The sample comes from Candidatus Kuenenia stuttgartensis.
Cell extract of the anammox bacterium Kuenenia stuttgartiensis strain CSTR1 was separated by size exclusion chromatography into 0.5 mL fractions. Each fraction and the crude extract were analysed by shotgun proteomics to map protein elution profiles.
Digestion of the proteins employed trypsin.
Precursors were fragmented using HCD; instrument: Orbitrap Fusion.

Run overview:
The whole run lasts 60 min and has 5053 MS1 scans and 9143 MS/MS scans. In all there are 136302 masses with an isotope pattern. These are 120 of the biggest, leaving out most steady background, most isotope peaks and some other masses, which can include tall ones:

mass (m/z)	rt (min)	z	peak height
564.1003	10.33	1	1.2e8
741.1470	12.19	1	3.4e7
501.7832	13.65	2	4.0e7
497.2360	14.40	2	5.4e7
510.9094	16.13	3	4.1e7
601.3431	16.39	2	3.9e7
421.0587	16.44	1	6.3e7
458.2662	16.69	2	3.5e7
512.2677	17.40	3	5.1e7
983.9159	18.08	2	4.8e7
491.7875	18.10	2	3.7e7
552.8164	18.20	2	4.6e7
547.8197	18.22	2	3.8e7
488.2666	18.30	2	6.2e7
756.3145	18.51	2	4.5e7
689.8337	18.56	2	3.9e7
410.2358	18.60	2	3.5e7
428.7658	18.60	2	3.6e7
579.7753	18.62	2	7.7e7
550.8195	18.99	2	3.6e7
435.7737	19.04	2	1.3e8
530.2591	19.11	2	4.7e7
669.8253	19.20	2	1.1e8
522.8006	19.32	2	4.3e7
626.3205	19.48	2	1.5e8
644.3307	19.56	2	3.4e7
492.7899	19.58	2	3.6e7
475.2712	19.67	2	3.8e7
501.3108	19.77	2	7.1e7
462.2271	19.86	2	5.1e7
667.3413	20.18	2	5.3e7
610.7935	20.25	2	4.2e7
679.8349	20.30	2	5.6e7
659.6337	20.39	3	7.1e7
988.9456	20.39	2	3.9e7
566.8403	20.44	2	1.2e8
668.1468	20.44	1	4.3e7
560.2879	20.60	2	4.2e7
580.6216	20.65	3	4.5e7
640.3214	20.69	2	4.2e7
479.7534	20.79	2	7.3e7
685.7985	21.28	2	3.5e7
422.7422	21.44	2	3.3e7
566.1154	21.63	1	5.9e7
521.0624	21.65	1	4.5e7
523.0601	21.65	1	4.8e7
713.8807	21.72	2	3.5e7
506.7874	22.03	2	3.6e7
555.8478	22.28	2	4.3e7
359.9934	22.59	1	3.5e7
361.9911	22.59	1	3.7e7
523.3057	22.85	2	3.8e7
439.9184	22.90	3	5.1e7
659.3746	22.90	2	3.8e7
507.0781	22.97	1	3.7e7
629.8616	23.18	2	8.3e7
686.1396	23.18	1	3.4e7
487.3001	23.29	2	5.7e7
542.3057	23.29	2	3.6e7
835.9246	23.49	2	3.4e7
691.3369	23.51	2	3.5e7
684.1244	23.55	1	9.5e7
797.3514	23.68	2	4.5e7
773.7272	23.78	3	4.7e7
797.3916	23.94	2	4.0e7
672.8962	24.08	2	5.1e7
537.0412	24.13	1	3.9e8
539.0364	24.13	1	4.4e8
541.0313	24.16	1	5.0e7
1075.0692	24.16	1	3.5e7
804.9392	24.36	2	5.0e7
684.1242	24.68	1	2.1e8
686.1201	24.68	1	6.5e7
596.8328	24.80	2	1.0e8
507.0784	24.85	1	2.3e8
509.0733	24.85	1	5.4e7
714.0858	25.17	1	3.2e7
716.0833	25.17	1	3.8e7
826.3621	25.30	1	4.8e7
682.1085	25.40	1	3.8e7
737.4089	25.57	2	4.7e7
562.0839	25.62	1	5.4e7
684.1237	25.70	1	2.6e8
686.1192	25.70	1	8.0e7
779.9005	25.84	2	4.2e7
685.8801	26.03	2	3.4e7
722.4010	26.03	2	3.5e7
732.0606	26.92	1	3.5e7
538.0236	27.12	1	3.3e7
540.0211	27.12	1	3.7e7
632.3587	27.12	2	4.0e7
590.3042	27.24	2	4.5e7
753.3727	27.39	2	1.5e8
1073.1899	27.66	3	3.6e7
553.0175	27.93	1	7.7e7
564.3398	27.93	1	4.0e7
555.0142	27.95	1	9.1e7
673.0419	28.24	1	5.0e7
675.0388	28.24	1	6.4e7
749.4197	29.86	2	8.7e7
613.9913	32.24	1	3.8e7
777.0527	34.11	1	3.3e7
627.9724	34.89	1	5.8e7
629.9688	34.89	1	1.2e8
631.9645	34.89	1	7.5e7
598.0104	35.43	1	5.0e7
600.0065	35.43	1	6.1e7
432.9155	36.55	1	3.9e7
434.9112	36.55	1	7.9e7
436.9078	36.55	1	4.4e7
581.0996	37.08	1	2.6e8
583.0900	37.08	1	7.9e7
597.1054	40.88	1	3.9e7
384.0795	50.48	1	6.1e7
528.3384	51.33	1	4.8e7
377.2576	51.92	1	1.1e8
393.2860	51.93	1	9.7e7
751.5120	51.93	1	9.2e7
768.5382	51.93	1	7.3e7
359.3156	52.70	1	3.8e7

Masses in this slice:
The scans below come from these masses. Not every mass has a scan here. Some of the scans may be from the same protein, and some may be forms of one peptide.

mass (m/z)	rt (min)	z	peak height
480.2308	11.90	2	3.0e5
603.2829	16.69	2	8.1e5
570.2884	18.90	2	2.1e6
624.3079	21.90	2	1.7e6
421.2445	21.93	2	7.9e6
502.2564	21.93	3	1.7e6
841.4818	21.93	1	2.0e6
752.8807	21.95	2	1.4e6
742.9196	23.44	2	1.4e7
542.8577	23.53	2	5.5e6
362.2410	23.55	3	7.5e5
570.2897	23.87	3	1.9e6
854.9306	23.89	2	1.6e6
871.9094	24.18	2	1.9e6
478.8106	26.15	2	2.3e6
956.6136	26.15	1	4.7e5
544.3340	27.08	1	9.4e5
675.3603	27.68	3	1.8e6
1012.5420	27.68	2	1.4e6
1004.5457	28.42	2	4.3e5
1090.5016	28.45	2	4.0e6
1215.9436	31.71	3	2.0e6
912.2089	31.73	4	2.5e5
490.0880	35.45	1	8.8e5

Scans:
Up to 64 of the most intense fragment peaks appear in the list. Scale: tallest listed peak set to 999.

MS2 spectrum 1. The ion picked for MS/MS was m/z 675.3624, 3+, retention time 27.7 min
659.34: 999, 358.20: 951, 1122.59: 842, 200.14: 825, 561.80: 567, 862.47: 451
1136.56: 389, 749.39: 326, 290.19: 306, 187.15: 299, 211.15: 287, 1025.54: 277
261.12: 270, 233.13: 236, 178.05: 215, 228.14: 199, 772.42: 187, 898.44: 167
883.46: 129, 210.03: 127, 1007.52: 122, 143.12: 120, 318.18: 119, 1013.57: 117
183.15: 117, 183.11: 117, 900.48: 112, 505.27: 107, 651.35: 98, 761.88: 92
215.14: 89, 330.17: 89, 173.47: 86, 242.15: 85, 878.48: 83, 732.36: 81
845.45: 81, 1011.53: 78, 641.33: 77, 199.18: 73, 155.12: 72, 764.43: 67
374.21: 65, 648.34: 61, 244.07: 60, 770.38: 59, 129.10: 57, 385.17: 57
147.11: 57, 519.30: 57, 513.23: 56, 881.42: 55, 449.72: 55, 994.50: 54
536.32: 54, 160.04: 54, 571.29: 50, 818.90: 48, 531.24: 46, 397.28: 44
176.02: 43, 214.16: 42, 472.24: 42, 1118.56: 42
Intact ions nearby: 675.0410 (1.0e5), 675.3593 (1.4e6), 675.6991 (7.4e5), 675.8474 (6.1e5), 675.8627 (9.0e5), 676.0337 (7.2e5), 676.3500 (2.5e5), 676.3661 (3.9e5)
First choice: NINQTAQQLLQIPGTEQK [99%]
What each peak is:
659.34: 999 y6, 358.20: 951 none, 1122.59: 842 none, 200.14: 825 a2, 561.80: 567 none, 862.47: 451 none
1136.56: 389 none, 749.39: 326 none, 290.19: 306 none, 187.15: 299 none, 211.15: 287 none, 1025.54: 277 none
261.12: 270 none, 233.13: 236 none, 178.05: 215 none, 228.14: 199 b2, 772.42: 187 y7, 898.44: 167 b8
883.46: 129 y8-NH3, 210.03: 127 none, 1007.52: 122 none, 143.12: 120 none, 318.18: 119 none, 1013.57: 117 y9
183.15: 117 none, 183.11: 117 none, 900.48: 112 y8, 505.27: 107 y4, 651.35: 98 none, 761.88: 92 none
215.14: 89 none, 330.17: 89 y6++, 173.47: 86 none, 242.15: 85 none, 878.48: 83 none, 732.36: 81 none
845.45: 81 none, 1011.53: 78 b9, 641.33: 77 y6-H2O, 199.18: 73 none, 155.12: 72 none, 764.43: 67 none
374.21: 65 none, 648.34: 61 none, 244.07: 60 none, 770.38: 59 b7, 129.10: 57 y1-H2O, 385.17: 57 internal PGTE
147.11: 57 y1, 519.30: 57 none, 513.23: 56 internal PGTEQ, 881.42: 55 b8-NH3, 449.72: 55 none, 994.50: 54 b9-NH3
536.32: 54 none, 160.04: 54 none, 571.29: 50 b5, 818.90: 48 none, 531.24: 46 none, 397.28: 44 none
176.02: 43 none, 214.16: 42 none, 472.24: 42 none, 1118.56: 42 none

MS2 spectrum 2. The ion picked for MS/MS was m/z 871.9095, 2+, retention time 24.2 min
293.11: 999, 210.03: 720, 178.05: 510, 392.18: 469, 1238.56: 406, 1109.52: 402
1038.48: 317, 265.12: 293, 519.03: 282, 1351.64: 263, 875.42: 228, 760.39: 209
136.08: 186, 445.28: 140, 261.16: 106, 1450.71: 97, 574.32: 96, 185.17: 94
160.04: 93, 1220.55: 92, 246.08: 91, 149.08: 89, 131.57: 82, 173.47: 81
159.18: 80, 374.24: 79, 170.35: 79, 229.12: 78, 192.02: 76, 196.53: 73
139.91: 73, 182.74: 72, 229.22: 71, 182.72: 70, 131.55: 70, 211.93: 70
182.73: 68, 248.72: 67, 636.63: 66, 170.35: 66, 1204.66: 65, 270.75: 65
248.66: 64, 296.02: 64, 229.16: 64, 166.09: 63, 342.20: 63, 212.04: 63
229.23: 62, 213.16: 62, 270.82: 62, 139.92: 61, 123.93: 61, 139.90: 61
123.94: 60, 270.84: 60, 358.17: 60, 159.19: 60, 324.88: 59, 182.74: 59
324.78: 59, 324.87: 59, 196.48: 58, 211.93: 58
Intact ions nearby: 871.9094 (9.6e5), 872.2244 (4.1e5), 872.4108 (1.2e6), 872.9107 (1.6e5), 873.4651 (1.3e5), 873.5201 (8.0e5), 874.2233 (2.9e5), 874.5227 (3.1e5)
First choice: YEVIEAYDGEEALNK [99%]
What each peak is:
293.11: 999 b2, 210.03: 720 none, 178.05: 510 none, 392.18: 469 b3, 1238.56: 406 y11, 1109.52: 402 y10
1038.48: 317 y9, 265.12: 293 a2, 519.03: 282 none, 1351.64: 263 y12, 875.42: 228 y8, 760.39: 209 y7
136.08: 186 immonium Y, 445.28: 140 y4, 261.16: 106 y2, 1450.71: 97 y13, 574.32: 96 y5, 185.17: 94 internal VI-CO
160.04: 93 none, 1220.55: 92 y11-H2O, 246.08: 91 none, 149.08: 89 none, 131.57: 82 none, 173.47: 81 none
159.18: 80 none, 374.24: 79 y3, 170.35: 79 none, 229.12: 78 internal EV, 192.02: 76 none, 196.53: 73 none
139.91: 73 none, 182.74: 72 none, 229.22: 71 none, 182.72: 70 none, 131.55: 70 none, 211.93: 70 none
182.73: 68 none, 248.72: 67 none, 636.63: 66 none, 170.35: 66 none, 1204.66: 65 none, 270.75: 65 none
248.66: 64 none, 296.02: 64 none, 229.16: 64 none, 166.09: 63 none, 342.20: 63 internal EVI, 212.04: 63 none
229.23: 62 none, 213.16: 62 internal VI, 270.82: 62 none, 139.92: 61 none, 123.93: 61 none, 139.90: 61 none
123.94: 60 none, 270.84: 60 none, 358.17: 60 none, 159.19: 60 none, 324.88: 59 none, 182.74: 59 none
324.78: 59 none, 324.87: 59 none, 196.48: 58 none, 211.93: 58 none

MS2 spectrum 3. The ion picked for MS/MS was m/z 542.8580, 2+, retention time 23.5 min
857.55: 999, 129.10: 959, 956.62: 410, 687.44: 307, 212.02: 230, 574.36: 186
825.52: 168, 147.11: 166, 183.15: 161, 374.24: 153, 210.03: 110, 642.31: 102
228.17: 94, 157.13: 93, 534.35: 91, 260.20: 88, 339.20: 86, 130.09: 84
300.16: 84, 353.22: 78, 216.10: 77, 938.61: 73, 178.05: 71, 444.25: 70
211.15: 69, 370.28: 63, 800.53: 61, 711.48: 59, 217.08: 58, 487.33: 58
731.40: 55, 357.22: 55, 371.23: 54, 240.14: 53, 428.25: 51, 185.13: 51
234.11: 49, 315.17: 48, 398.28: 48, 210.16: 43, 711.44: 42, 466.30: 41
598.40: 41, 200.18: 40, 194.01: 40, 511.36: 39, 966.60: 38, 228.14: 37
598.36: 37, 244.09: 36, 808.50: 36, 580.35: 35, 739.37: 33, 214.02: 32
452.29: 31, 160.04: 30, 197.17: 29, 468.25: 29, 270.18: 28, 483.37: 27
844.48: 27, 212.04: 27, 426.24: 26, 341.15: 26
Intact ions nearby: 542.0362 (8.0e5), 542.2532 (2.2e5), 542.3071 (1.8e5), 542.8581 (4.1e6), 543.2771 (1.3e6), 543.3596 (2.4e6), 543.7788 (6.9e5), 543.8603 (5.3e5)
First choice: KVGILSINIK [99%]
What each peak is:
857.55: 999 y8, 129.10: 959 y1-H2O, 956.62: 410 y9, 687.44: 307 y6, 212.02: 230 none, 574.36: 186 y5
825.52: 168 b8, 147.11: 166 y1, 183.15: 161 none, 374.24: 153 y3, 210.03: 110 none, 642.31: 102 none
228.17: 94 b2, 157.13: 93 none, 534.35: 91 p-NH3++, 260.20: 88 y2, 339.20: 86 none, 130.09: 84 y1-NH3
300.16: 84 none, 353.22: 78 none, 216.10: 77 none, 938.61: 73 b9, 178.05: 71 none, 444.25: 70 none
211.15: 69 b2-NH3, 370.28: 63 a4, 800.53: 61 y7, 711.48: 59 b7, 217.08: 58 none, 487.33: 58 y4
731.40: 55 none, 357.22: 55 y3-NH3, 371.23: 54 internal GILS, 240.14: 53 none, 428.25: 51 internal LSIN, 185.13: 51 none
234.11: 49 none, 315.17: 48 internal SIN, 398.28: 48 b4, 210.16: 43 b2-H2O, 711.44: 42 none, 466.30: 41 none
598.40: 41 b6, 200.18: 40 a2, 194.01: 40 none, 511.36: 39 b5, 966.60: 38 none, 228.14: 37 internal IN
598.36: 37 none, 244.09: 36 none, 808.50: 36 b8-NH3, 580.35: 35 none, 739.37: 33 none, 214.02: 32 none
452.29: 31 none, 160.04: 30 none, 197.17: 29 none, 468.25: 29 none, 270.18: 28 internal VGI, 483.37: 27 a5
844.48: 27 none, 212.04: 27 none, 426.24: 26 none, 341.15: 26 none

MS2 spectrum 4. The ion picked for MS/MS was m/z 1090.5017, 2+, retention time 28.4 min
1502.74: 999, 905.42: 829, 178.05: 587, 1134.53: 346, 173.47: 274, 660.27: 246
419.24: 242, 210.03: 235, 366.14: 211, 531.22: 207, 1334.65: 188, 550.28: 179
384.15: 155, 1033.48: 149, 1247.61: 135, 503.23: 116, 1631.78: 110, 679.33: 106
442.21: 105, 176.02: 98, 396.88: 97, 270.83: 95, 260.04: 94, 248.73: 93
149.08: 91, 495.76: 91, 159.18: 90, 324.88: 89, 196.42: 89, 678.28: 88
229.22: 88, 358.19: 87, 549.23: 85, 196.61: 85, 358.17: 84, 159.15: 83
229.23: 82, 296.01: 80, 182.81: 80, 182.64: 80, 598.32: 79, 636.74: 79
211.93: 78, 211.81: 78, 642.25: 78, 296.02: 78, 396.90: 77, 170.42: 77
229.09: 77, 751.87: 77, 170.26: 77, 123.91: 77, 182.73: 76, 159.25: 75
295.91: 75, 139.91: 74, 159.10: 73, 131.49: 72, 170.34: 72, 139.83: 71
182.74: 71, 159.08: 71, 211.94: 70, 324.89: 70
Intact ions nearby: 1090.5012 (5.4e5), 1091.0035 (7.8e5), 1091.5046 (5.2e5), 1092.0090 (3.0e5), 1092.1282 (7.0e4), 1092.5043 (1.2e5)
First choice: EGGTGFEPASLTQPEEMPFR [99%]
What each peak is:
1502.74: 999 y13, 905.42: 829 y7, 178.05: 587 none, 1134.53: 346 y9, 173.47: 274 none, 660.27: 246 b7-H2O
419.24: 242 y3, 210.03: 235 none, 366.14: 211 none, 531.22: 207 b6-H2O, 1334.65: 188 y11, 550.28: 179 y4
384.15: 155 b5-H2O, 1033.48: 149 y8, 1247.61: 135 y10, 503.23: 116 none, 1631.78: 110 y14, 679.33: 106 y5
442.21: 105 none, 176.02: 98 none, 396.88: 97 none, 270.83: 95 none, 260.04: 94 none, 248.73: 93 none
149.08: 91 none, 495.76: 91 none, 159.18: 90 none, 324.88: 89 none, 196.42: 89 none, 678.28: 88 b7
229.22: 88 none, 358.19: 87 none, 549.23: 85 b6, 196.61: 85 none, 358.17: 84 none, 159.15: 83 none
229.23: 82 none, 296.01: 80 none, 182.81: 80 none, 182.64: 80 none, 598.32: 79 internal PASLTQ, 636.74: 79 none
211.93: 78 none, 211.81: 78 none, 642.25: 78 none, 296.02: 78 none, 396.90: 77 none, 170.42: 77 none
229.09: 77 none, 751.87: 77 y13++, 170.26: 77 none, 123.91: 77 none, 182.73: 76 none, 159.25: 75 none
295.91: 75 none, 139.91: 74 none, 159.10: 73 none, 131.49: 72 none, 170.34: 72 none, 139.83: 71 none
182.74: 71 none, 159.08: 71 a2, 211.94: 70 none, 324.89: 70 none

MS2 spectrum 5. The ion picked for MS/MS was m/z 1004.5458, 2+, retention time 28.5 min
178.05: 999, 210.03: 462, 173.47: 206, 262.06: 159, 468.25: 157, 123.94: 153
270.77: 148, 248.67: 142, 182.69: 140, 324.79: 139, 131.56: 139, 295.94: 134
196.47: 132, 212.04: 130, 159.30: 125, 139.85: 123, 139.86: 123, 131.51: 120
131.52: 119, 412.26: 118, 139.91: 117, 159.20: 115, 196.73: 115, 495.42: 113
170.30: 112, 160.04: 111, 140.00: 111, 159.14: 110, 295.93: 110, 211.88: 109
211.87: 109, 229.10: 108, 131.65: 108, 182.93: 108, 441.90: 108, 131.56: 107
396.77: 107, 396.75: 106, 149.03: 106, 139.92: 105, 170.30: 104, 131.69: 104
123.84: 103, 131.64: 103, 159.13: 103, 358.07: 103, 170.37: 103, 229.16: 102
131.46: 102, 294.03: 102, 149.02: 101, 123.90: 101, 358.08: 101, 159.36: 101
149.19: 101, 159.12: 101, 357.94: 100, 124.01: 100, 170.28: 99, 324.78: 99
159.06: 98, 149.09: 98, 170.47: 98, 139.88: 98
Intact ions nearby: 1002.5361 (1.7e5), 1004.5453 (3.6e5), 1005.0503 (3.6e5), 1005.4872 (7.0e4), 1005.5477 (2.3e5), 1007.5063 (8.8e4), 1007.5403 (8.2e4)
First choice: IINALQNDERFILYGTK [60%] / another sequence or form [40%]
What each peak is:
178.05: 999 none, 210.03: 462 none, 173.47: 206 none, 262.06: 159 none, 468.25: 157 y4, 123.94: 153 none
270.77: 148 none, 248.67: 142 none, 182.69: 140 none, 324.79: 139 none, 131.56: 139 none, 295.94: 134 none
196.47: 132 none, 212.04: 130 none, 159.30: 125 none, 139.85: 123 none, 139.86: 123 none, 131.51: 120 none
131.52: 119 none, 412.26: 118 b4, 139.91: 117 none, 159.20: 115 none, 196.73: 115 none, 495.42: 113 none
170.30: 112 none, 160.04: 111 none, 140.00: 111 none, 159.14: 110 none, 295.93: 110 none, 211.88: 109 none
211.87: 109 none, 229.10: 108 none, 131.65: 108 none, 182.93: 108 none, 441.90: 108 none, 131.56: 107 none
396.77: 107 none, 396.75: 106 none, 149.03: 106 none, 139.92: 105 none, 170.30: 104 none, 131.69: 104 none
123.84: 103 none, 131.64: 103 none, 159.13: 103 none, 358.07: 103 none, 170.37: 103 none, 229.16: 102 none
131.46: 102 none, 294.03: 102 none, 149.02: 101 none, 123.90: 101 none, 358.08: 101 none, 159.36: 101 none
149.19: 101 none, 159.12: 101 none, 357.94: 100 none, 124.01: 100 none, 170.28: 99 none, 324.78: 99 none
159.06: 98 none, 149.09: 98 none, 170.47: 98 none, 139.88: 98 none

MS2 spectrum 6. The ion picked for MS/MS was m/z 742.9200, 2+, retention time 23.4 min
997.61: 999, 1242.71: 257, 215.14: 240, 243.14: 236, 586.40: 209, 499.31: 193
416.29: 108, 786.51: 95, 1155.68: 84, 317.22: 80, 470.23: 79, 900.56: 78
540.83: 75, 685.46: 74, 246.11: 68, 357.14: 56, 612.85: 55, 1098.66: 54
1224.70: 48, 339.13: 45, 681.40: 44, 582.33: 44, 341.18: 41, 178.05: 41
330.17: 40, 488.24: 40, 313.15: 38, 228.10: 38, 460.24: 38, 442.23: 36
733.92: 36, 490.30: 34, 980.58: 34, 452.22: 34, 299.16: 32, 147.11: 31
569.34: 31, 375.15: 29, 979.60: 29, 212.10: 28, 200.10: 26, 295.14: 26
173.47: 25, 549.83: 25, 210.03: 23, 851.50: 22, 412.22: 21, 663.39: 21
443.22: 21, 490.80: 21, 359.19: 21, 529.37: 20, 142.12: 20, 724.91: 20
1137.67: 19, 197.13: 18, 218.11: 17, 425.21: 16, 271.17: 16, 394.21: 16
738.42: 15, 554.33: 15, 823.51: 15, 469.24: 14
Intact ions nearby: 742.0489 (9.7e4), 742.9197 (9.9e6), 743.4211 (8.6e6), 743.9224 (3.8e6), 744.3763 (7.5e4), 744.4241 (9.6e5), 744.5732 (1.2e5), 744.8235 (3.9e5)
First choice: LESGTPNTVGIVGLK [99%]
What each peak is:
997.61: 999 y10, 1242.71: 257 y13, 215.14: 240 a2, 243.14: 236 b2, 586.40: 209 y6, 499.31: 193 y10++
416.29: 108 y4, 786.51: 95 y8, 1155.68: 84 y12, 317.22: 80 y3, 470.23: 79 b5-H2O, 900.56: 78 y9
540.83: 75 y11-H2O++, 685.46: 74 y7, 246.11: 68 internal SGT, 357.14: 56 none, 612.85: 55 y13-H2O++, 1098.66: 54 y11
1224.70: 48 y13-H2O, 339.13: 45 none, 681.40: 44 none, 582.33: 44 internal PNTVGI, 341.18: 41 none, 178.05: 41 none
330.17: 40 b3, 488.24: 40 b5, 313.15: 38 internal TPN, 228.10: 38 internal SGT-H2O, 460.24: 38 a5, 442.23: 36 none
733.92: 36 p-H2O++, 490.30: 34 y10-H2O++, 980.58: 34 y10-NH3, 452.22: 34 none, 299.16: 32 none, 147.11: 31 y1
569.34: 31 y12-H2O++, 375.15: 29 internal ESGT, 979.60: 29 y10-H2O, 212.10: 28 internal PN, 200.10: 26 none, 295.14: 26 internal TPN-H2O
173.47: 25 none, 549.83: 25 y11++, 210.03: 23 none, 851.50: 22 none, 412.22: 21 internal PNTV, 663.39: 21 none
443.22: 21 none, 490.80: 21 y10-NH3++, 359.19: 21 none, 529.37: 20 y5, 142.12: 20 none, 724.91: 20 none
1137.67: 19 y12-H2O, 197.13: 18 none, 218.11: 17 none, 425.21: 16 none, 271.17: 16 none, 394.21: 16 none
738.42: 15 none, 554.33: 15 none, 823.51: 15 none, 469.24: 14 internal PNTVG

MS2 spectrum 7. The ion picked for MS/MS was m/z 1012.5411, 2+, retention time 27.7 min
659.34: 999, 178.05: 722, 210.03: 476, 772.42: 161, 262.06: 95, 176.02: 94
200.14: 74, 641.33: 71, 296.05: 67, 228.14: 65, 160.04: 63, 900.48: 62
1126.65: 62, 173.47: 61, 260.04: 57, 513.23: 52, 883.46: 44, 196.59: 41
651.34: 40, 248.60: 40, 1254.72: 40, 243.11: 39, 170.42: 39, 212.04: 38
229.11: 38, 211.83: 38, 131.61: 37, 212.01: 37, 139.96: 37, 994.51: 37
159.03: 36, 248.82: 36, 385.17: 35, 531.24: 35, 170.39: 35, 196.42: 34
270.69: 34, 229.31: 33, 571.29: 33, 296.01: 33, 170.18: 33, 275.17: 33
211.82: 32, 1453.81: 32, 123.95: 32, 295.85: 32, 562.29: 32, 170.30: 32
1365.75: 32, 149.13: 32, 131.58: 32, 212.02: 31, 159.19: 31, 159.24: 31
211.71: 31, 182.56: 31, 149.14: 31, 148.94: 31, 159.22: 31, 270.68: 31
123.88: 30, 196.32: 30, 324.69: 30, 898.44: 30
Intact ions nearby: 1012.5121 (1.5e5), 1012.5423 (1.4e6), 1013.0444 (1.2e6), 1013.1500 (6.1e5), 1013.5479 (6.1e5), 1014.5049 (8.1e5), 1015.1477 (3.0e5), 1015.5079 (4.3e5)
Same neutral mass as scan 1, at another charge and at about the same time. The peaks in common include that scan's b2, b5, b8, y6, y7 and y8.
First choice: NINQTAQQLLQIPGTEQK [99%]
What each peak is:
659.34: 999 y6, 178.05: 722 none, 210.03: 476 none, 772.42: 161 y7, 262.06: 95 none, 176.02: 94 none
200.14: 74 a2, 641.33: 71 y6-H2O, 296.05: 67 none, 228.14: 65 b2, 160.04: 63 none, 900.48: 62 y8
1126.65: 62 y10, 173.47: 61 none, 260.04: 57 none, 513.23: 52 internal PGTEQ, 883.46: 44 y8-NH3, 196.59: 41 none
651.34: 40 none, 248.60: 40 none, 1254.72: 40 y11, 243.11: 39 none, 170.42: 39 none, 212.04: 38 none
229.11: 38 none, 211.83: 38 none, 131.61: 37 none, 212.01: 37 none, 139.96: 37 none, 994.51: 37 b9-NH3
159.03: 36 none, 248.82: 36 none, 385.17: 35 internal PGTE, 531.24: 35 none, 170.39: 35 none, 196.42: 34 none
270.69: 34 none, 229.31: 33 none, 571.29: 33 b5, 296.01: 33 none, 170.18: 33 none, 275.17: 33 y2
211.82: 32 none, 1453.81: 32 y13, 123.95: 32 none, 295.85: 32 none, 562.29: 32 y5, 170.30: 32 none
1365.75: 32 b12, 149.13: 32 none, 131.58: 32 none, 212.02: 31 none, 159.19: 31 none, 159.24: 31 none
211.71: 31 none, 182.56: 31 none, 149.14: 31 none, 148.94: 31 none, 159.22: 31 none, 270.68: 31 none
123.88: 30 none, 196.32: 30 none, 324.69: 30 none, 898.44: 30 b8

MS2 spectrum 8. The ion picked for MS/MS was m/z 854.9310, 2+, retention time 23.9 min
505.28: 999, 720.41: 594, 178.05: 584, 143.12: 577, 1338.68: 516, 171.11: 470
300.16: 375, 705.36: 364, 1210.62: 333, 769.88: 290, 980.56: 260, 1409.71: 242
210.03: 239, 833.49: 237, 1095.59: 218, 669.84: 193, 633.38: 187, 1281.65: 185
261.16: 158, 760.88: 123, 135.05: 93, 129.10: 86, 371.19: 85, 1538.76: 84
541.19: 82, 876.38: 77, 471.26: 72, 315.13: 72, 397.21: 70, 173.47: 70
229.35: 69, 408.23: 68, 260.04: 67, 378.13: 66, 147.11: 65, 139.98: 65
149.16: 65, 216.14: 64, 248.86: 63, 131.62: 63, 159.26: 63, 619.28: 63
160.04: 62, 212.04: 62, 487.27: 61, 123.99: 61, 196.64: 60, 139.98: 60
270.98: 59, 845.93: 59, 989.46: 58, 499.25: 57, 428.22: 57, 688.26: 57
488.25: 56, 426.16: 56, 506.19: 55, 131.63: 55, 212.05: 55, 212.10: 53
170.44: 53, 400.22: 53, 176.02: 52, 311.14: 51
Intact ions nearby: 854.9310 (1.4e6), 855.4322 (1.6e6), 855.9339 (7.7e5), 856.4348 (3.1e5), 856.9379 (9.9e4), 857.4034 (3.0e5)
First choice: GIEAGADDFISKPFNK [99%]
What each peak is:
505.28: 999 y4, 720.41: 594 y6, 178.05: 584 none, 143.12: 577 a2, 1338.68: 516 y12, 171.11: 470 b2
300.16: 375 b3, 705.36: 364 y13++, 1210.62: 333 y10, 769.88: 290 y14++, 980.56: 260 y8, 1409.71: 242 y13
210.03: 239 none, 833.49: 237 y7, 1095.59: 218 y9, 669.84: 193 y12++, 633.38: 187 y5, 1281.65: 185 y11
261.16: 158 y2, 760.88: 123 y14-H2O++, 135.05: 93 none, 129.10: 86 y1-H2O, 371.19: 85 b4, 1538.76: 84 y14
541.19: 82 none, 876.38: 77 b9, 471.26: 72 a6, 315.13: 72 internal AGAD, 397.21: 70 none, 173.47: 70 none
229.35: 69 none, 408.23: 68 y3, 260.04: 67 none, 378.13: 66 internal DDF, 147.11: 65 y1, 139.98: 65 none
149.16: 65 none, 216.14: 64 internal SK, 248.86: 63 none, 131.62: 63 none, 159.26: 63 none, 619.28: 63 none
160.04: 62 none, 212.04: 62 none, 487.27: 61 y4-H2O, 123.99: 61 none, 196.64: 60 none, 139.98: 60 none
270.98: 59 none, 845.93: 59 p-H2O++, 989.46: 58 b10, 499.25: 57 b6, 428.22: 57 b5, 688.26: 57 none
488.25: 56 y4-NH3, 426.16: 56 none, 506.19: 55 none, 131.63: 55 none, 212.05: 55 none, 212.10: 53 none
170.44: 53 none, 400.22: 53 a5, 176.02: 52 none, 311.14: 51 none

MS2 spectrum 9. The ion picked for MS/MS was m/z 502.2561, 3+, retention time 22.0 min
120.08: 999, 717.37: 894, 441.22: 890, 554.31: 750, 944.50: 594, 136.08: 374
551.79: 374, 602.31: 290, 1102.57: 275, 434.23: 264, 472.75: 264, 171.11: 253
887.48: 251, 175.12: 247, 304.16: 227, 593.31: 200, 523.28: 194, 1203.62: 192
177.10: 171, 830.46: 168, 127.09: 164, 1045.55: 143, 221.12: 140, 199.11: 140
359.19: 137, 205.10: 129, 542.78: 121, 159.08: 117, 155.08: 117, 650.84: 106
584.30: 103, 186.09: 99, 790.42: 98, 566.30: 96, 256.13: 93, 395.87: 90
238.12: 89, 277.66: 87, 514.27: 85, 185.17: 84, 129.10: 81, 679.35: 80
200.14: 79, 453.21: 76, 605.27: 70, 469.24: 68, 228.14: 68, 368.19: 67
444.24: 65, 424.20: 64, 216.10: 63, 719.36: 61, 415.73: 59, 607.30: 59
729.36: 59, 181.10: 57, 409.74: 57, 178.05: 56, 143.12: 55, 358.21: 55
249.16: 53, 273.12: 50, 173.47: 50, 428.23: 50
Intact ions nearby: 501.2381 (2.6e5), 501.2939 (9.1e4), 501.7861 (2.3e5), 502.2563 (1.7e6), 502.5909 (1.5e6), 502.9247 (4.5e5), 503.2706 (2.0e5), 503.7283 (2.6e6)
First choice: FGPTGTGGLYIHER [99%]
What each peak is:
120.08: 999 immonium F, 717.37: 894 y5, 441.22: 890 y3, 554.31: 750 y4, 944.50: 594 y8, 136.08: 374 immonium Y
551.79: 374 y10++, 602.31: 290 y11++, 1102.57: 275 y10, 434.23: 264 y12+++, 472.75: 264 y8++, 171.11: 253 internal GL
887.48: 251 y7, 175.12: 247 y1, 304.16: 227 y2, 593.31: 200 y11-H2O++, 523.28: 194 y9++, 1203.62: 192 y11
177.10: 171 a2, 830.46: 168 y6, 127.09: 164 internal GP-CO, 1045.55: 143 y9, 221.12: 140 y3++, 199.11: 140 internal PT
359.19: 137 y5++, 205.10: 129 b2, 542.78: 121 y10-H2O++, 159.08: 117 internal TG, 155.08: 117 internal GP, 650.84: 106 y12++
584.30: 103 none, 186.09: 99 none, 790.42: 98 none, 566.30: 96 none, 256.13: 93 internal GPT, 395.87: 90 none
238.12: 89 internal GPT-H2O, 277.66: 87 y4++, 514.27: 85 y9-H2O++, 185.17: 84 none, 129.10: 81 none, 679.35: 80 y13++
200.14: 79 none, 453.21: 76 none, 605.27: 70 none, 469.24: 68 none, 228.14: 68 internal GGL, 368.19: 67 none
444.24: 65 y7++, 424.20: 64 y3-NH3, 216.10: 63 internal GTG, 719.36: 61 none, 415.73: 59 y6++, 607.30: 59 none
729.36: 59 none, 181.10: 57 internal PT-H2O, 409.74: 57 none, 178.05: 56 none, 143.12: 55 internal GL-CO, 358.21: 55 none
249.16: 53 none, 273.12: 50 internal GTGG, 173.47: 50 none, 428.23: 50 none

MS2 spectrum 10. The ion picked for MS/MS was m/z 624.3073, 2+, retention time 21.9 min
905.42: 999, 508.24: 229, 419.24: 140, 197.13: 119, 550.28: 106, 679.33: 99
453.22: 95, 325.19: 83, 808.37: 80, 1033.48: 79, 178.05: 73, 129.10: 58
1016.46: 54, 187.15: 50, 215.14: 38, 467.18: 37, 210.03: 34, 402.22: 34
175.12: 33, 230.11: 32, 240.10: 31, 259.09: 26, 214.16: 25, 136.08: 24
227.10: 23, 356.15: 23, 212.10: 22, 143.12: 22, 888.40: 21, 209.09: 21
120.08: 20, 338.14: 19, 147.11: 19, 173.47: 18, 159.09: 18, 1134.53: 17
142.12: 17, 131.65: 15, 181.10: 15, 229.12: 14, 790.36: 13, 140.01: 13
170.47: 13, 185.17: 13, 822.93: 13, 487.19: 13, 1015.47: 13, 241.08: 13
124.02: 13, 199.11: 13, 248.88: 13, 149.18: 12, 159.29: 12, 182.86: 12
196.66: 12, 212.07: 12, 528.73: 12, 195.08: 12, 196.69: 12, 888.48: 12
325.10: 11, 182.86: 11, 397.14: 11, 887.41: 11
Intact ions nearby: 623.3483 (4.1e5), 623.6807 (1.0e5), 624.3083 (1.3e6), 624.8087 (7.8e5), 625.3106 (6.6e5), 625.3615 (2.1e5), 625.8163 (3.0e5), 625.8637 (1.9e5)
Relative to scan 4, the neutral mass is about 932.39 Da lighter. Recurring here: scan 4's y3, y4, y5, y7, y8 and y9.
First choice: LTQPEEMPFR [99%]
What each peak is:
905.42: 999 y7, 508.24: 229 y8-H2O++, 419.24: 140 y3, 197.13: 119 b2-H2O, 550.28: 106 y4, 679.33: 99 y5
453.22: 95 y7++, 325.19: 83 b3-H2O, 808.37: 80 y6, 1033.48: 79 y8, 178.05: 73 none, 129.10: 58 none
1016.46: 54 y8-NH3, 187.15: 50 a2, 215.14: 38 b2, 467.18: 37 none, 210.03: 34 none, 402.22: 34 y3-NH3
175.12: 33 y1, 230.11: 32 internal TQ, 240.10: 31 none, 259.09: 26 internal EE, 214.16: 25 none, 136.08: 24 none
227.10: 23 internal PE, 356.15: 23 internal PEE, 212.10: 22 internal TQ-H2O, 143.12: 22 none, 888.40: 21 y7-NH3, 209.09: 21 internal PE-H2O
120.08: 20 immonium F, 338.14: 19 internal PEE-H2O, 147.11: 19 none, 173.47: 18 none, 159.09: 18 none, 1134.53: 17 y9
142.12: 17 none, 131.65: 15 none, 181.10: 15 none, 229.12: 14 none, 790.36: 13 y6-H2O, 140.01: 13 none
170.47: 13 none, 185.17: 13 none, 822.93: 13 none, 487.19: 13 internal PEEM, 1015.47: 13 y8-H2O, 241.08: 13 internal EE-H2O
124.02: 13 none, 199.11: 13 internal PE-CO, 248.88: 13 none, 149.18: 12 none, 159.29: 12 none, 182.86: 12 none
196.66: 12 none, 212.07: 12 none, 528.73: 12 none, 195.08: 12 none, 196.69: 12 none, 888.48: 12 none
325.10: 11 none, 182.86: 11 none, 397.14: 11 none, 887.41: 11 y7-H2O

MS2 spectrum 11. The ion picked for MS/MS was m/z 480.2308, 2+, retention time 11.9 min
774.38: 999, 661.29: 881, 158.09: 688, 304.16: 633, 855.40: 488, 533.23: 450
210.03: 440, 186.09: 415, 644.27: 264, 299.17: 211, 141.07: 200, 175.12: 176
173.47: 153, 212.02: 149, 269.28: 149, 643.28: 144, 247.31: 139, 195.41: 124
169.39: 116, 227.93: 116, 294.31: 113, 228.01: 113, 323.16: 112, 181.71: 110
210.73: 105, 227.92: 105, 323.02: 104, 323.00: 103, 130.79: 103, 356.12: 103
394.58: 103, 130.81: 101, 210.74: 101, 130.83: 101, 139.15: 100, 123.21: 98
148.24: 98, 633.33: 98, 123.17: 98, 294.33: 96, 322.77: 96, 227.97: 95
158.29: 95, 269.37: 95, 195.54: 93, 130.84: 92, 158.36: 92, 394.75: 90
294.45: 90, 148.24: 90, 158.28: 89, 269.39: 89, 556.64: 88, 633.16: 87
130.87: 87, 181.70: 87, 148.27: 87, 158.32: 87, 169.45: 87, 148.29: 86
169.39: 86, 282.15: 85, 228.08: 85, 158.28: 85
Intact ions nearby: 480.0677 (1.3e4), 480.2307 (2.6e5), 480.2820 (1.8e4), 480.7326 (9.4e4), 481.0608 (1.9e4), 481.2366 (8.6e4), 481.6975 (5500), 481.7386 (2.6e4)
First choice: NALQNDER [99%]
What each peak is:
774.38: 999 y6, 661.29: 881 y5, 158.09: 688 a2, 304.16: 633 y2, 855.40: 488 none, 533.23: 450 y4
210.03: 440 none, 186.09: 415 b2, 644.27: 264 y5-NH3, 299.17: 211 b3, 141.07: 200 none, 175.12: 176 y1
173.47: 153 none, 212.02: 149 none, 269.28: 149 none, 643.28: 144 y5-H2O, 247.31: 139 none, 195.41: 124 none
169.39: 116 none, 227.93: 116 none, 294.31: 113 none, 228.01: 113 none, 323.16: 112 none, 181.71: 110 none
210.73: 105 none, 227.92: 105 none, 323.02: 104 none, 323.00: 103 none, 130.79: 103 none, 356.12: 103 none
394.58: 103 none, 130.81: 101 none, 210.74: 101 none, 130.83: 101 none, 139.15: 100 none, 123.21: 98 none
148.24: 98 none, 633.33: 98 none, 123.17: 98 none, 294.33: 96 none, 322.77: 96 none, 227.97: 95 none
158.29: 95 none, 269.37: 95 none, 195.54: 93 none, 130.84: 92 none, 158.36: 92 none, 394.75: 90 none
294.45: 90 none, 148.24: 90 none, 158.28: 89 none, 269.39: 89 none, 556.64: 88 none, 633.16: 87 none
130.87: 87 none, 181.70: 87 none, 148.27: 87 none, 158.32: 87 none, 169.45: 87 none, 148.29: 86 none
169.39: 86 none, 282.15: 85 b3-NH3, 228.08: 85 none, 158.28: 85 none

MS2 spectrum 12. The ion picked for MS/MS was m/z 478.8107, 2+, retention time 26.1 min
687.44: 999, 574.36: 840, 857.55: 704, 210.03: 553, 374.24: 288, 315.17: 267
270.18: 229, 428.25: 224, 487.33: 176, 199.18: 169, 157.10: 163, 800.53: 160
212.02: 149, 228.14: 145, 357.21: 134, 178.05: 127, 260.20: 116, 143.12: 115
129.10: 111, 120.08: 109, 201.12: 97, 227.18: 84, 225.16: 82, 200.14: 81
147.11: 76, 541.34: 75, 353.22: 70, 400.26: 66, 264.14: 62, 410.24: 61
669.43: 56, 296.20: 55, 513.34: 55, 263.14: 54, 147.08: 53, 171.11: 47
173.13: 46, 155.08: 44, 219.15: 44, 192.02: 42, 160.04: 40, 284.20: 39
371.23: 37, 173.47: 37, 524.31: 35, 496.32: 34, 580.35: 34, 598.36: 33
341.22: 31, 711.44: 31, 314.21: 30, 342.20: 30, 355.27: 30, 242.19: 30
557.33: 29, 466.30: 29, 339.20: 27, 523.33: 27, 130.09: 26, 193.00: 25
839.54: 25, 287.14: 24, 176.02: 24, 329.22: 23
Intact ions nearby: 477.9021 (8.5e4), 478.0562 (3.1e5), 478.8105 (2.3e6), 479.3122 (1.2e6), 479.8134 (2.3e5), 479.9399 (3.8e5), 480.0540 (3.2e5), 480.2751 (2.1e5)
Relative to scan 3, this peptide measures about 128.09 Da lighter. Shared peaks include scan 3's y1, y2, y3, y4, y5, y6, y7 and y8. Moved by the same mass: that scan's b4 to 270.18 (b3 here).
First choice: VGILSINIK [99%]
What each peak is:
687.44: 999 y6, 574.36: 840 y5, 857.55: 704 y8, 210.03: 553 none, 374.24: 288 y3, 315.17: 267 internal SIN
270.18: 229 b3, 428.25: 224 internal LSIN, 487.33: 176 y4, 199.18: 169 internal IL-CO, 157.10: 163 b2, 800.53: 160 y7
212.02: 149 none, 228.14: 145 internal IN, 357.21: 134 y3-NH3, 178.05: 127 none, 260.20: 116 y2, 143.12: 115 internal GI-CO
129.10: 111 a2, 120.08: 109 none, 201.12: 97 internal LS, 227.18: 84 internal IL, 225.16: 82 none, 200.14: 81 internal IN-CO
147.11: 76 y1, 541.34: 75 none, 353.22: 70 none, 400.26: 66 none, 264.14: 62 none, 410.24: 61 none
669.43: 56 y6-H2O, 296.20: 55 internal ILS-H2O, 513.34: 55 none, 263.14: 54 none, 147.08: 53 none, 171.11: 47 internal GI
173.13: 46 internal LS-CO, 155.08: 44 none, 219.15: 44 none, 192.02: 42 none, 160.04: 40 none, 284.20: 39 internal GIL
371.23: 37 internal GILS, 173.47: 37 none, 524.31: 35 none, 496.32: 34 none, 580.35: 34 none, 598.36: 33 none
341.22: 31 internal INI, 711.44: 31 none, 314.21: 30 internal ILS, 342.20: 30 none, 355.27: 30 none, 242.19: 30 a3
557.33: 29 y5-NH3, 466.30: 29 none, 339.20: 27 none, 523.33: 27 none, 130.09: 26 y1-NH3, 193.00: 25 none
839.54: 25 y8-H2O, 287.14: 24 none, 176.02: 24 none, 329.22: 23 none

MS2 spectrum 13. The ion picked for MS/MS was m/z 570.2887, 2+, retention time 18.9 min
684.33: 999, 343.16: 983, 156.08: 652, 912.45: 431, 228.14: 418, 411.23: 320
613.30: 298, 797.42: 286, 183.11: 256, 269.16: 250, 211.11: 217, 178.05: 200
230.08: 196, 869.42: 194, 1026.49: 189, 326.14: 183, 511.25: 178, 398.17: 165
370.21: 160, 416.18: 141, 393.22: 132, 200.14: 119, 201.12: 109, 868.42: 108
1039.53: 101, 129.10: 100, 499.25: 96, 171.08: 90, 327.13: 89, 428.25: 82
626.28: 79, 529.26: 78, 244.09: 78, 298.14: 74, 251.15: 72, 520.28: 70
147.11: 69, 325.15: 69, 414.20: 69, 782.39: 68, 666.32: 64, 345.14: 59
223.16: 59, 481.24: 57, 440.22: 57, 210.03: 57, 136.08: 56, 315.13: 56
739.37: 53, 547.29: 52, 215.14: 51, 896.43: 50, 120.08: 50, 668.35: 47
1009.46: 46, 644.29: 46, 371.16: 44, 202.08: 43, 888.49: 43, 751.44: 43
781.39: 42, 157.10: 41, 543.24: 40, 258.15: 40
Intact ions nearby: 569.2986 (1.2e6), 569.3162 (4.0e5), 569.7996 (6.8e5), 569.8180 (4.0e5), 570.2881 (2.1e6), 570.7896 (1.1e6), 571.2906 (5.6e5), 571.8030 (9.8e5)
First choice: LNDIANETIH [99%]
What each peak is:
684.33: 999 y6, 343.16: 983 b3, 156.08: 652 y1, 912.45: 431 y8, 228.14: 418 b2, 411.23: 320 none
613.30: 298 y5, 797.42: 286 y7, 183.11: 256 none, 269.16: 250 y2, 211.11: 217 b2-NH3, 178.05: 200 none
230.08: 196 internal ND, 869.42: 194 none, 1026.49: 189 y9, 326.14: 183 b3-NH3, 511.25: 178 none, 398.17: 165 none
370.21: 160 y3, 416.18: 141 internal ANET, 393.22: 132 none, 200.14: 119 a2, 201.12: 109 none, 868.42: 108 none
1039.53: 101 none, 129.10: 100 none, 499.25: 96 y4, 171.08: 90 none, 327.13: 89 internal NET-H2O, 428.25: 82 none
626.28: 79 none, 529.26: 78 none, 244.09: 78 internal NE, 298.14: 74 none, 251.15: 72 y2-H2O, 520.28: 70 none
147.11: 69 none, 325.15: 69 b3-H2O, 414.20: 69 internal NDIA, 782.39: 68 none, 666.32: 64 y6-H2O, 345.14: 59 internal NET
223.16: 59 none, 481.24: 57 y4-H2O, 440.22: 57 none, 210.03: 57 none, 136.08: 56 none, 315.13: 56 internal ANE
739.37: 53 none, 547.29: 52 none, 215.14: 51 internal TI, 896.43: 50 none, 120.08: 50 none, 668.35: 47 none
1009.46: 46 y9-NH3, 644.29: 46 none, 371.16: 44 none, 202.08: 43 internal ND-CO, 888.49: 43 none, 751.44: 43 none
781.39: 42 none, 157.10: 41 none, 543.24: 40 none, 258.15: 40 none

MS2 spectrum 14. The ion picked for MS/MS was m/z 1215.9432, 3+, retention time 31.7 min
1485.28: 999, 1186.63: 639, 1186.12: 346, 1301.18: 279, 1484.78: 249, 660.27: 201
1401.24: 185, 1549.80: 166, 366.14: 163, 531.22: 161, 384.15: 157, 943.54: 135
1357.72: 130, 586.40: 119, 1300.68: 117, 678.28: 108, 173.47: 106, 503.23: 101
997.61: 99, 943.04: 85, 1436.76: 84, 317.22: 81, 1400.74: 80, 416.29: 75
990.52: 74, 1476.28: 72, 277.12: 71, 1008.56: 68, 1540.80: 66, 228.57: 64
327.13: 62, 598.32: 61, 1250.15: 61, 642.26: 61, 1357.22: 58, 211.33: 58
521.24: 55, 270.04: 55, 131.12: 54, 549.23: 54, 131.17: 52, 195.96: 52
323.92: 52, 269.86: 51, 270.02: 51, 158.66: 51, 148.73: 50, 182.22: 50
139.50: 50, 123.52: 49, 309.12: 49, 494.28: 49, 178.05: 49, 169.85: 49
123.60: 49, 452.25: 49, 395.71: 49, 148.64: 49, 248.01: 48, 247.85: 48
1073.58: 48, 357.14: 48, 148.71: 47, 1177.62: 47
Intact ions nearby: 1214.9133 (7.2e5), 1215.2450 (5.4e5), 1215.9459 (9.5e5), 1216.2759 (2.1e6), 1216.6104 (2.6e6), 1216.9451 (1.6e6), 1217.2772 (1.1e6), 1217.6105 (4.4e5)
Compared with scan 4, this peptide measures about 1465.82 Da heavier. Recurring here: scan 4's b6 and b7. Moved by the same mass, divided by the ion's charge: that scan's y13++ to 1484.78 (y28++ here).
First choice: EGGTGFEPASLTQPEEMPFRLESGTPNTVGIVGLK [90%]
What each peak is:
1485.28: 999 none, 1186.63: 639 y22++ isotope, 1186.12: 346 y22++, 1301.18: 279 y24++ isotope, 1484.78: 249 y28++, 660.27: 201 b7-H2O
1401.24: 185 y26++ isotope, 1549.80: 166 none, 366.14: 163 none, 531.22: 161 b6-H2O, 384.15: 157 b5-H2O, 943.54: 135 y18++ isotope
1357.72: 130 y25++ isotope, 586.40: 119 y6, 1300.68: 117 y24++, 678.28: 108 b7, 173.47: 106 none, 503.23: 101 none
997.61: 99 y10, 943.04: 85 y18++, 1436.76: 84 none, 317.22: 81 y3, 1400.74: 80 y26++, 416.29: 75 y4
990.52: 74 none, 1476.28: 72 none, 277.12: 71 none, 1008.56: 68 y19++, 1540.80: 66 y29-NH3++, 228.57: 64 none
327.13: 62 b4-H2O, 598.32: 61 internal PASLTQ, 1250.15: 61 y23++, 642.26: 61 none, 1357.22: 58 y25++, 211.33: 58 none
521.24: 55 a6, 270.04: 55 none, 131.12: 54 none, 549.23: 54 b6, 131.17: 52 none, 195.96: 52 none
323.92: 52 none, 269.86: 51 none, 270.02: 51 none, 158.66: 51 none, 148.73: 50 none, 182.22: 50 none
139.50: 50 none, 123.52: 49 none, 309.12: 49 none, 494.28: 49 none, 178.05: 49 none, 169.85: 49 none
123.60: 49 none, 452.25: 49 none, 395.71: 49 none, 148.64: 49 none, 248.01: 48 none, 247.85: 48 none
1073.58: 48 none, 357.14: 48 none, 148.71: 47 none, 1177.62: 47 y22-NH3++

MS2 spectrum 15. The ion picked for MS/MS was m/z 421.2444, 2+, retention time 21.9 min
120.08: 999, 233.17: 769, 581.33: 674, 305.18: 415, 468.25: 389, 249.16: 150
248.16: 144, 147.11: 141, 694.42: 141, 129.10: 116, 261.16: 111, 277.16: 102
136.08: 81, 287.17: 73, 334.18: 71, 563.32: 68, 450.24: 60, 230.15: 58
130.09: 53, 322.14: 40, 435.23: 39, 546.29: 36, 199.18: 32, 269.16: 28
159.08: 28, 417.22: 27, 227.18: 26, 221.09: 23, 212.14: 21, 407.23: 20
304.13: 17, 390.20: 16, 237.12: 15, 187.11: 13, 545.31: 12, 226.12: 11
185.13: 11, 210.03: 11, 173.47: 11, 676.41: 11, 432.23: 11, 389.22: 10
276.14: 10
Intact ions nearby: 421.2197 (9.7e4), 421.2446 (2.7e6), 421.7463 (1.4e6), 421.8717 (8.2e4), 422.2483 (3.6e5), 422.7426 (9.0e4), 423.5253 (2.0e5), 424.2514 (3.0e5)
First choice: FILYGTK [99%]
What each peak is:
120.08: 999 immonium F, 233.17: 769 a2, 581.33: 674 y5, 305.18: 415 y3, 468.25: 389 y4, 249.16: 150 internal LY-CO
248.16: 144 y2, 147.11: 141 y1, 694.42: 141 y6, 129.10: 116 y1-H2O, 261.16: 111 b2, 277.16: 102 internal LY
136.08: 81 immonium Y, 287.17: 73 y3-H2O, 334.18: 71 internal LYG, 563.32: 68 y5-H2O, 450.24: 60 y4-H2O, 230.15: 58 y2-H2O
130.09: 53 y1-NH3, 322.14: 40 internal YGT, 435.23: 39 internal LYGT, 546.29: 36 none, 199.18: 32 internal IL-CO, 269.16: 28 none
159.08: 28 internal GT, 417.22: 27 none, 227.18: 26 internal IL, 221.09: 23 internal YG, 212.14: 21 none, 407.23: 20 none
304.13: 17 internal YGT-H2O, 390.20: 16 none, 237.12: 15 none, 187.11: 13 none, 545.31: 12 none, 226.12: 11 none
185.13: 11 none, 210.03: 11 none, 173.47: 11 none, 676.41: 11 y6-H2O, 432.23: 11 none, 389.22: 10 none
276.14: 10 none

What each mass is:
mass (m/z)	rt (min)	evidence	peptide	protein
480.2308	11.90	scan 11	NALQNDER	csdB
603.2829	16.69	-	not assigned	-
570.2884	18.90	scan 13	LNDIANETIH	csdB
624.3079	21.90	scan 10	LTQPEEMPFR	csdB
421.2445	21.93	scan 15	FILYGTK	csdB
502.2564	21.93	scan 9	FGPTGTGGLYIHER	csdB
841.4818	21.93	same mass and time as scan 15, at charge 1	FILYGTK	csdB
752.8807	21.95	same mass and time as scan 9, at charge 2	FGPTGTGGLYIHER	csdB
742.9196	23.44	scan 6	LESGTPNTVGIVGLK	csdB
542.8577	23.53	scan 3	KVGILSINIK	csdB
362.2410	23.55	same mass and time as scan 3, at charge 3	KVGILSINIK	csdB
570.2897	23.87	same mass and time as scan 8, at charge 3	GIEAGADDFISKPFNK	Response regulatory domain-containing protein (Q1PXZ7)
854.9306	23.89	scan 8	GIEAGADDFISKPFNK	Response regulatory domain-containing protein (Q1PXZ7)
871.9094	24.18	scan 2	YEVIEAYDGEEALNK	Response regulatory domain-containing protein (Q1PXZ7)
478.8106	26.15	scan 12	VGILSINIK	csdB
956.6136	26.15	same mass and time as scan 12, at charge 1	VGILSINIK	csdB
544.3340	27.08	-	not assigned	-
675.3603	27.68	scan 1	NINQTAQQLLQIPGTEQK	Response regulatory domain-containing protein (Q1PXZ7)
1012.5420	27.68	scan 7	NINQTAQQLLQIPGTEQK	Response regulatory domain-containing protein (Q1PXZ7)
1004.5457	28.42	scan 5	IINALQNDERFILYGTK (uncertain)	csdB, if the peptide is right
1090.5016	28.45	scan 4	EGGTGFEPASLTQPEEMPFR	csdB
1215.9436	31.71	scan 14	EGGTGFEPASLTQPEEMPFRLESGTPNTVGIVGLK	csdB
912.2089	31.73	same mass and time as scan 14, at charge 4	EGGTGFEPASLTQPEEMPFRLESGTPNTVGIVGLK	csdB
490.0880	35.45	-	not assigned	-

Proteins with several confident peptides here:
- Scans 1, 2, 7 and 8: 3 peptides of Response regulatory domain-containing protein (KsCSTR_03160, Q1PXZ7, Kuenenia stuttgartiensis). These scans cover residues 26-40, 93-108 and 156-173 of its 238 residues.
- Scans 3, 4, 6, 9, 10, 11, 12, 13, 14 and 15: 10 peptides of cysteine desulfurase (csdB, Q1Q0I8, Kuenenia stuttgartiensis). These scans cover residues 203-216, 224-258, 285-299, 304-313 and 374-383 of its 383 residues. Scan 5 may belong here too.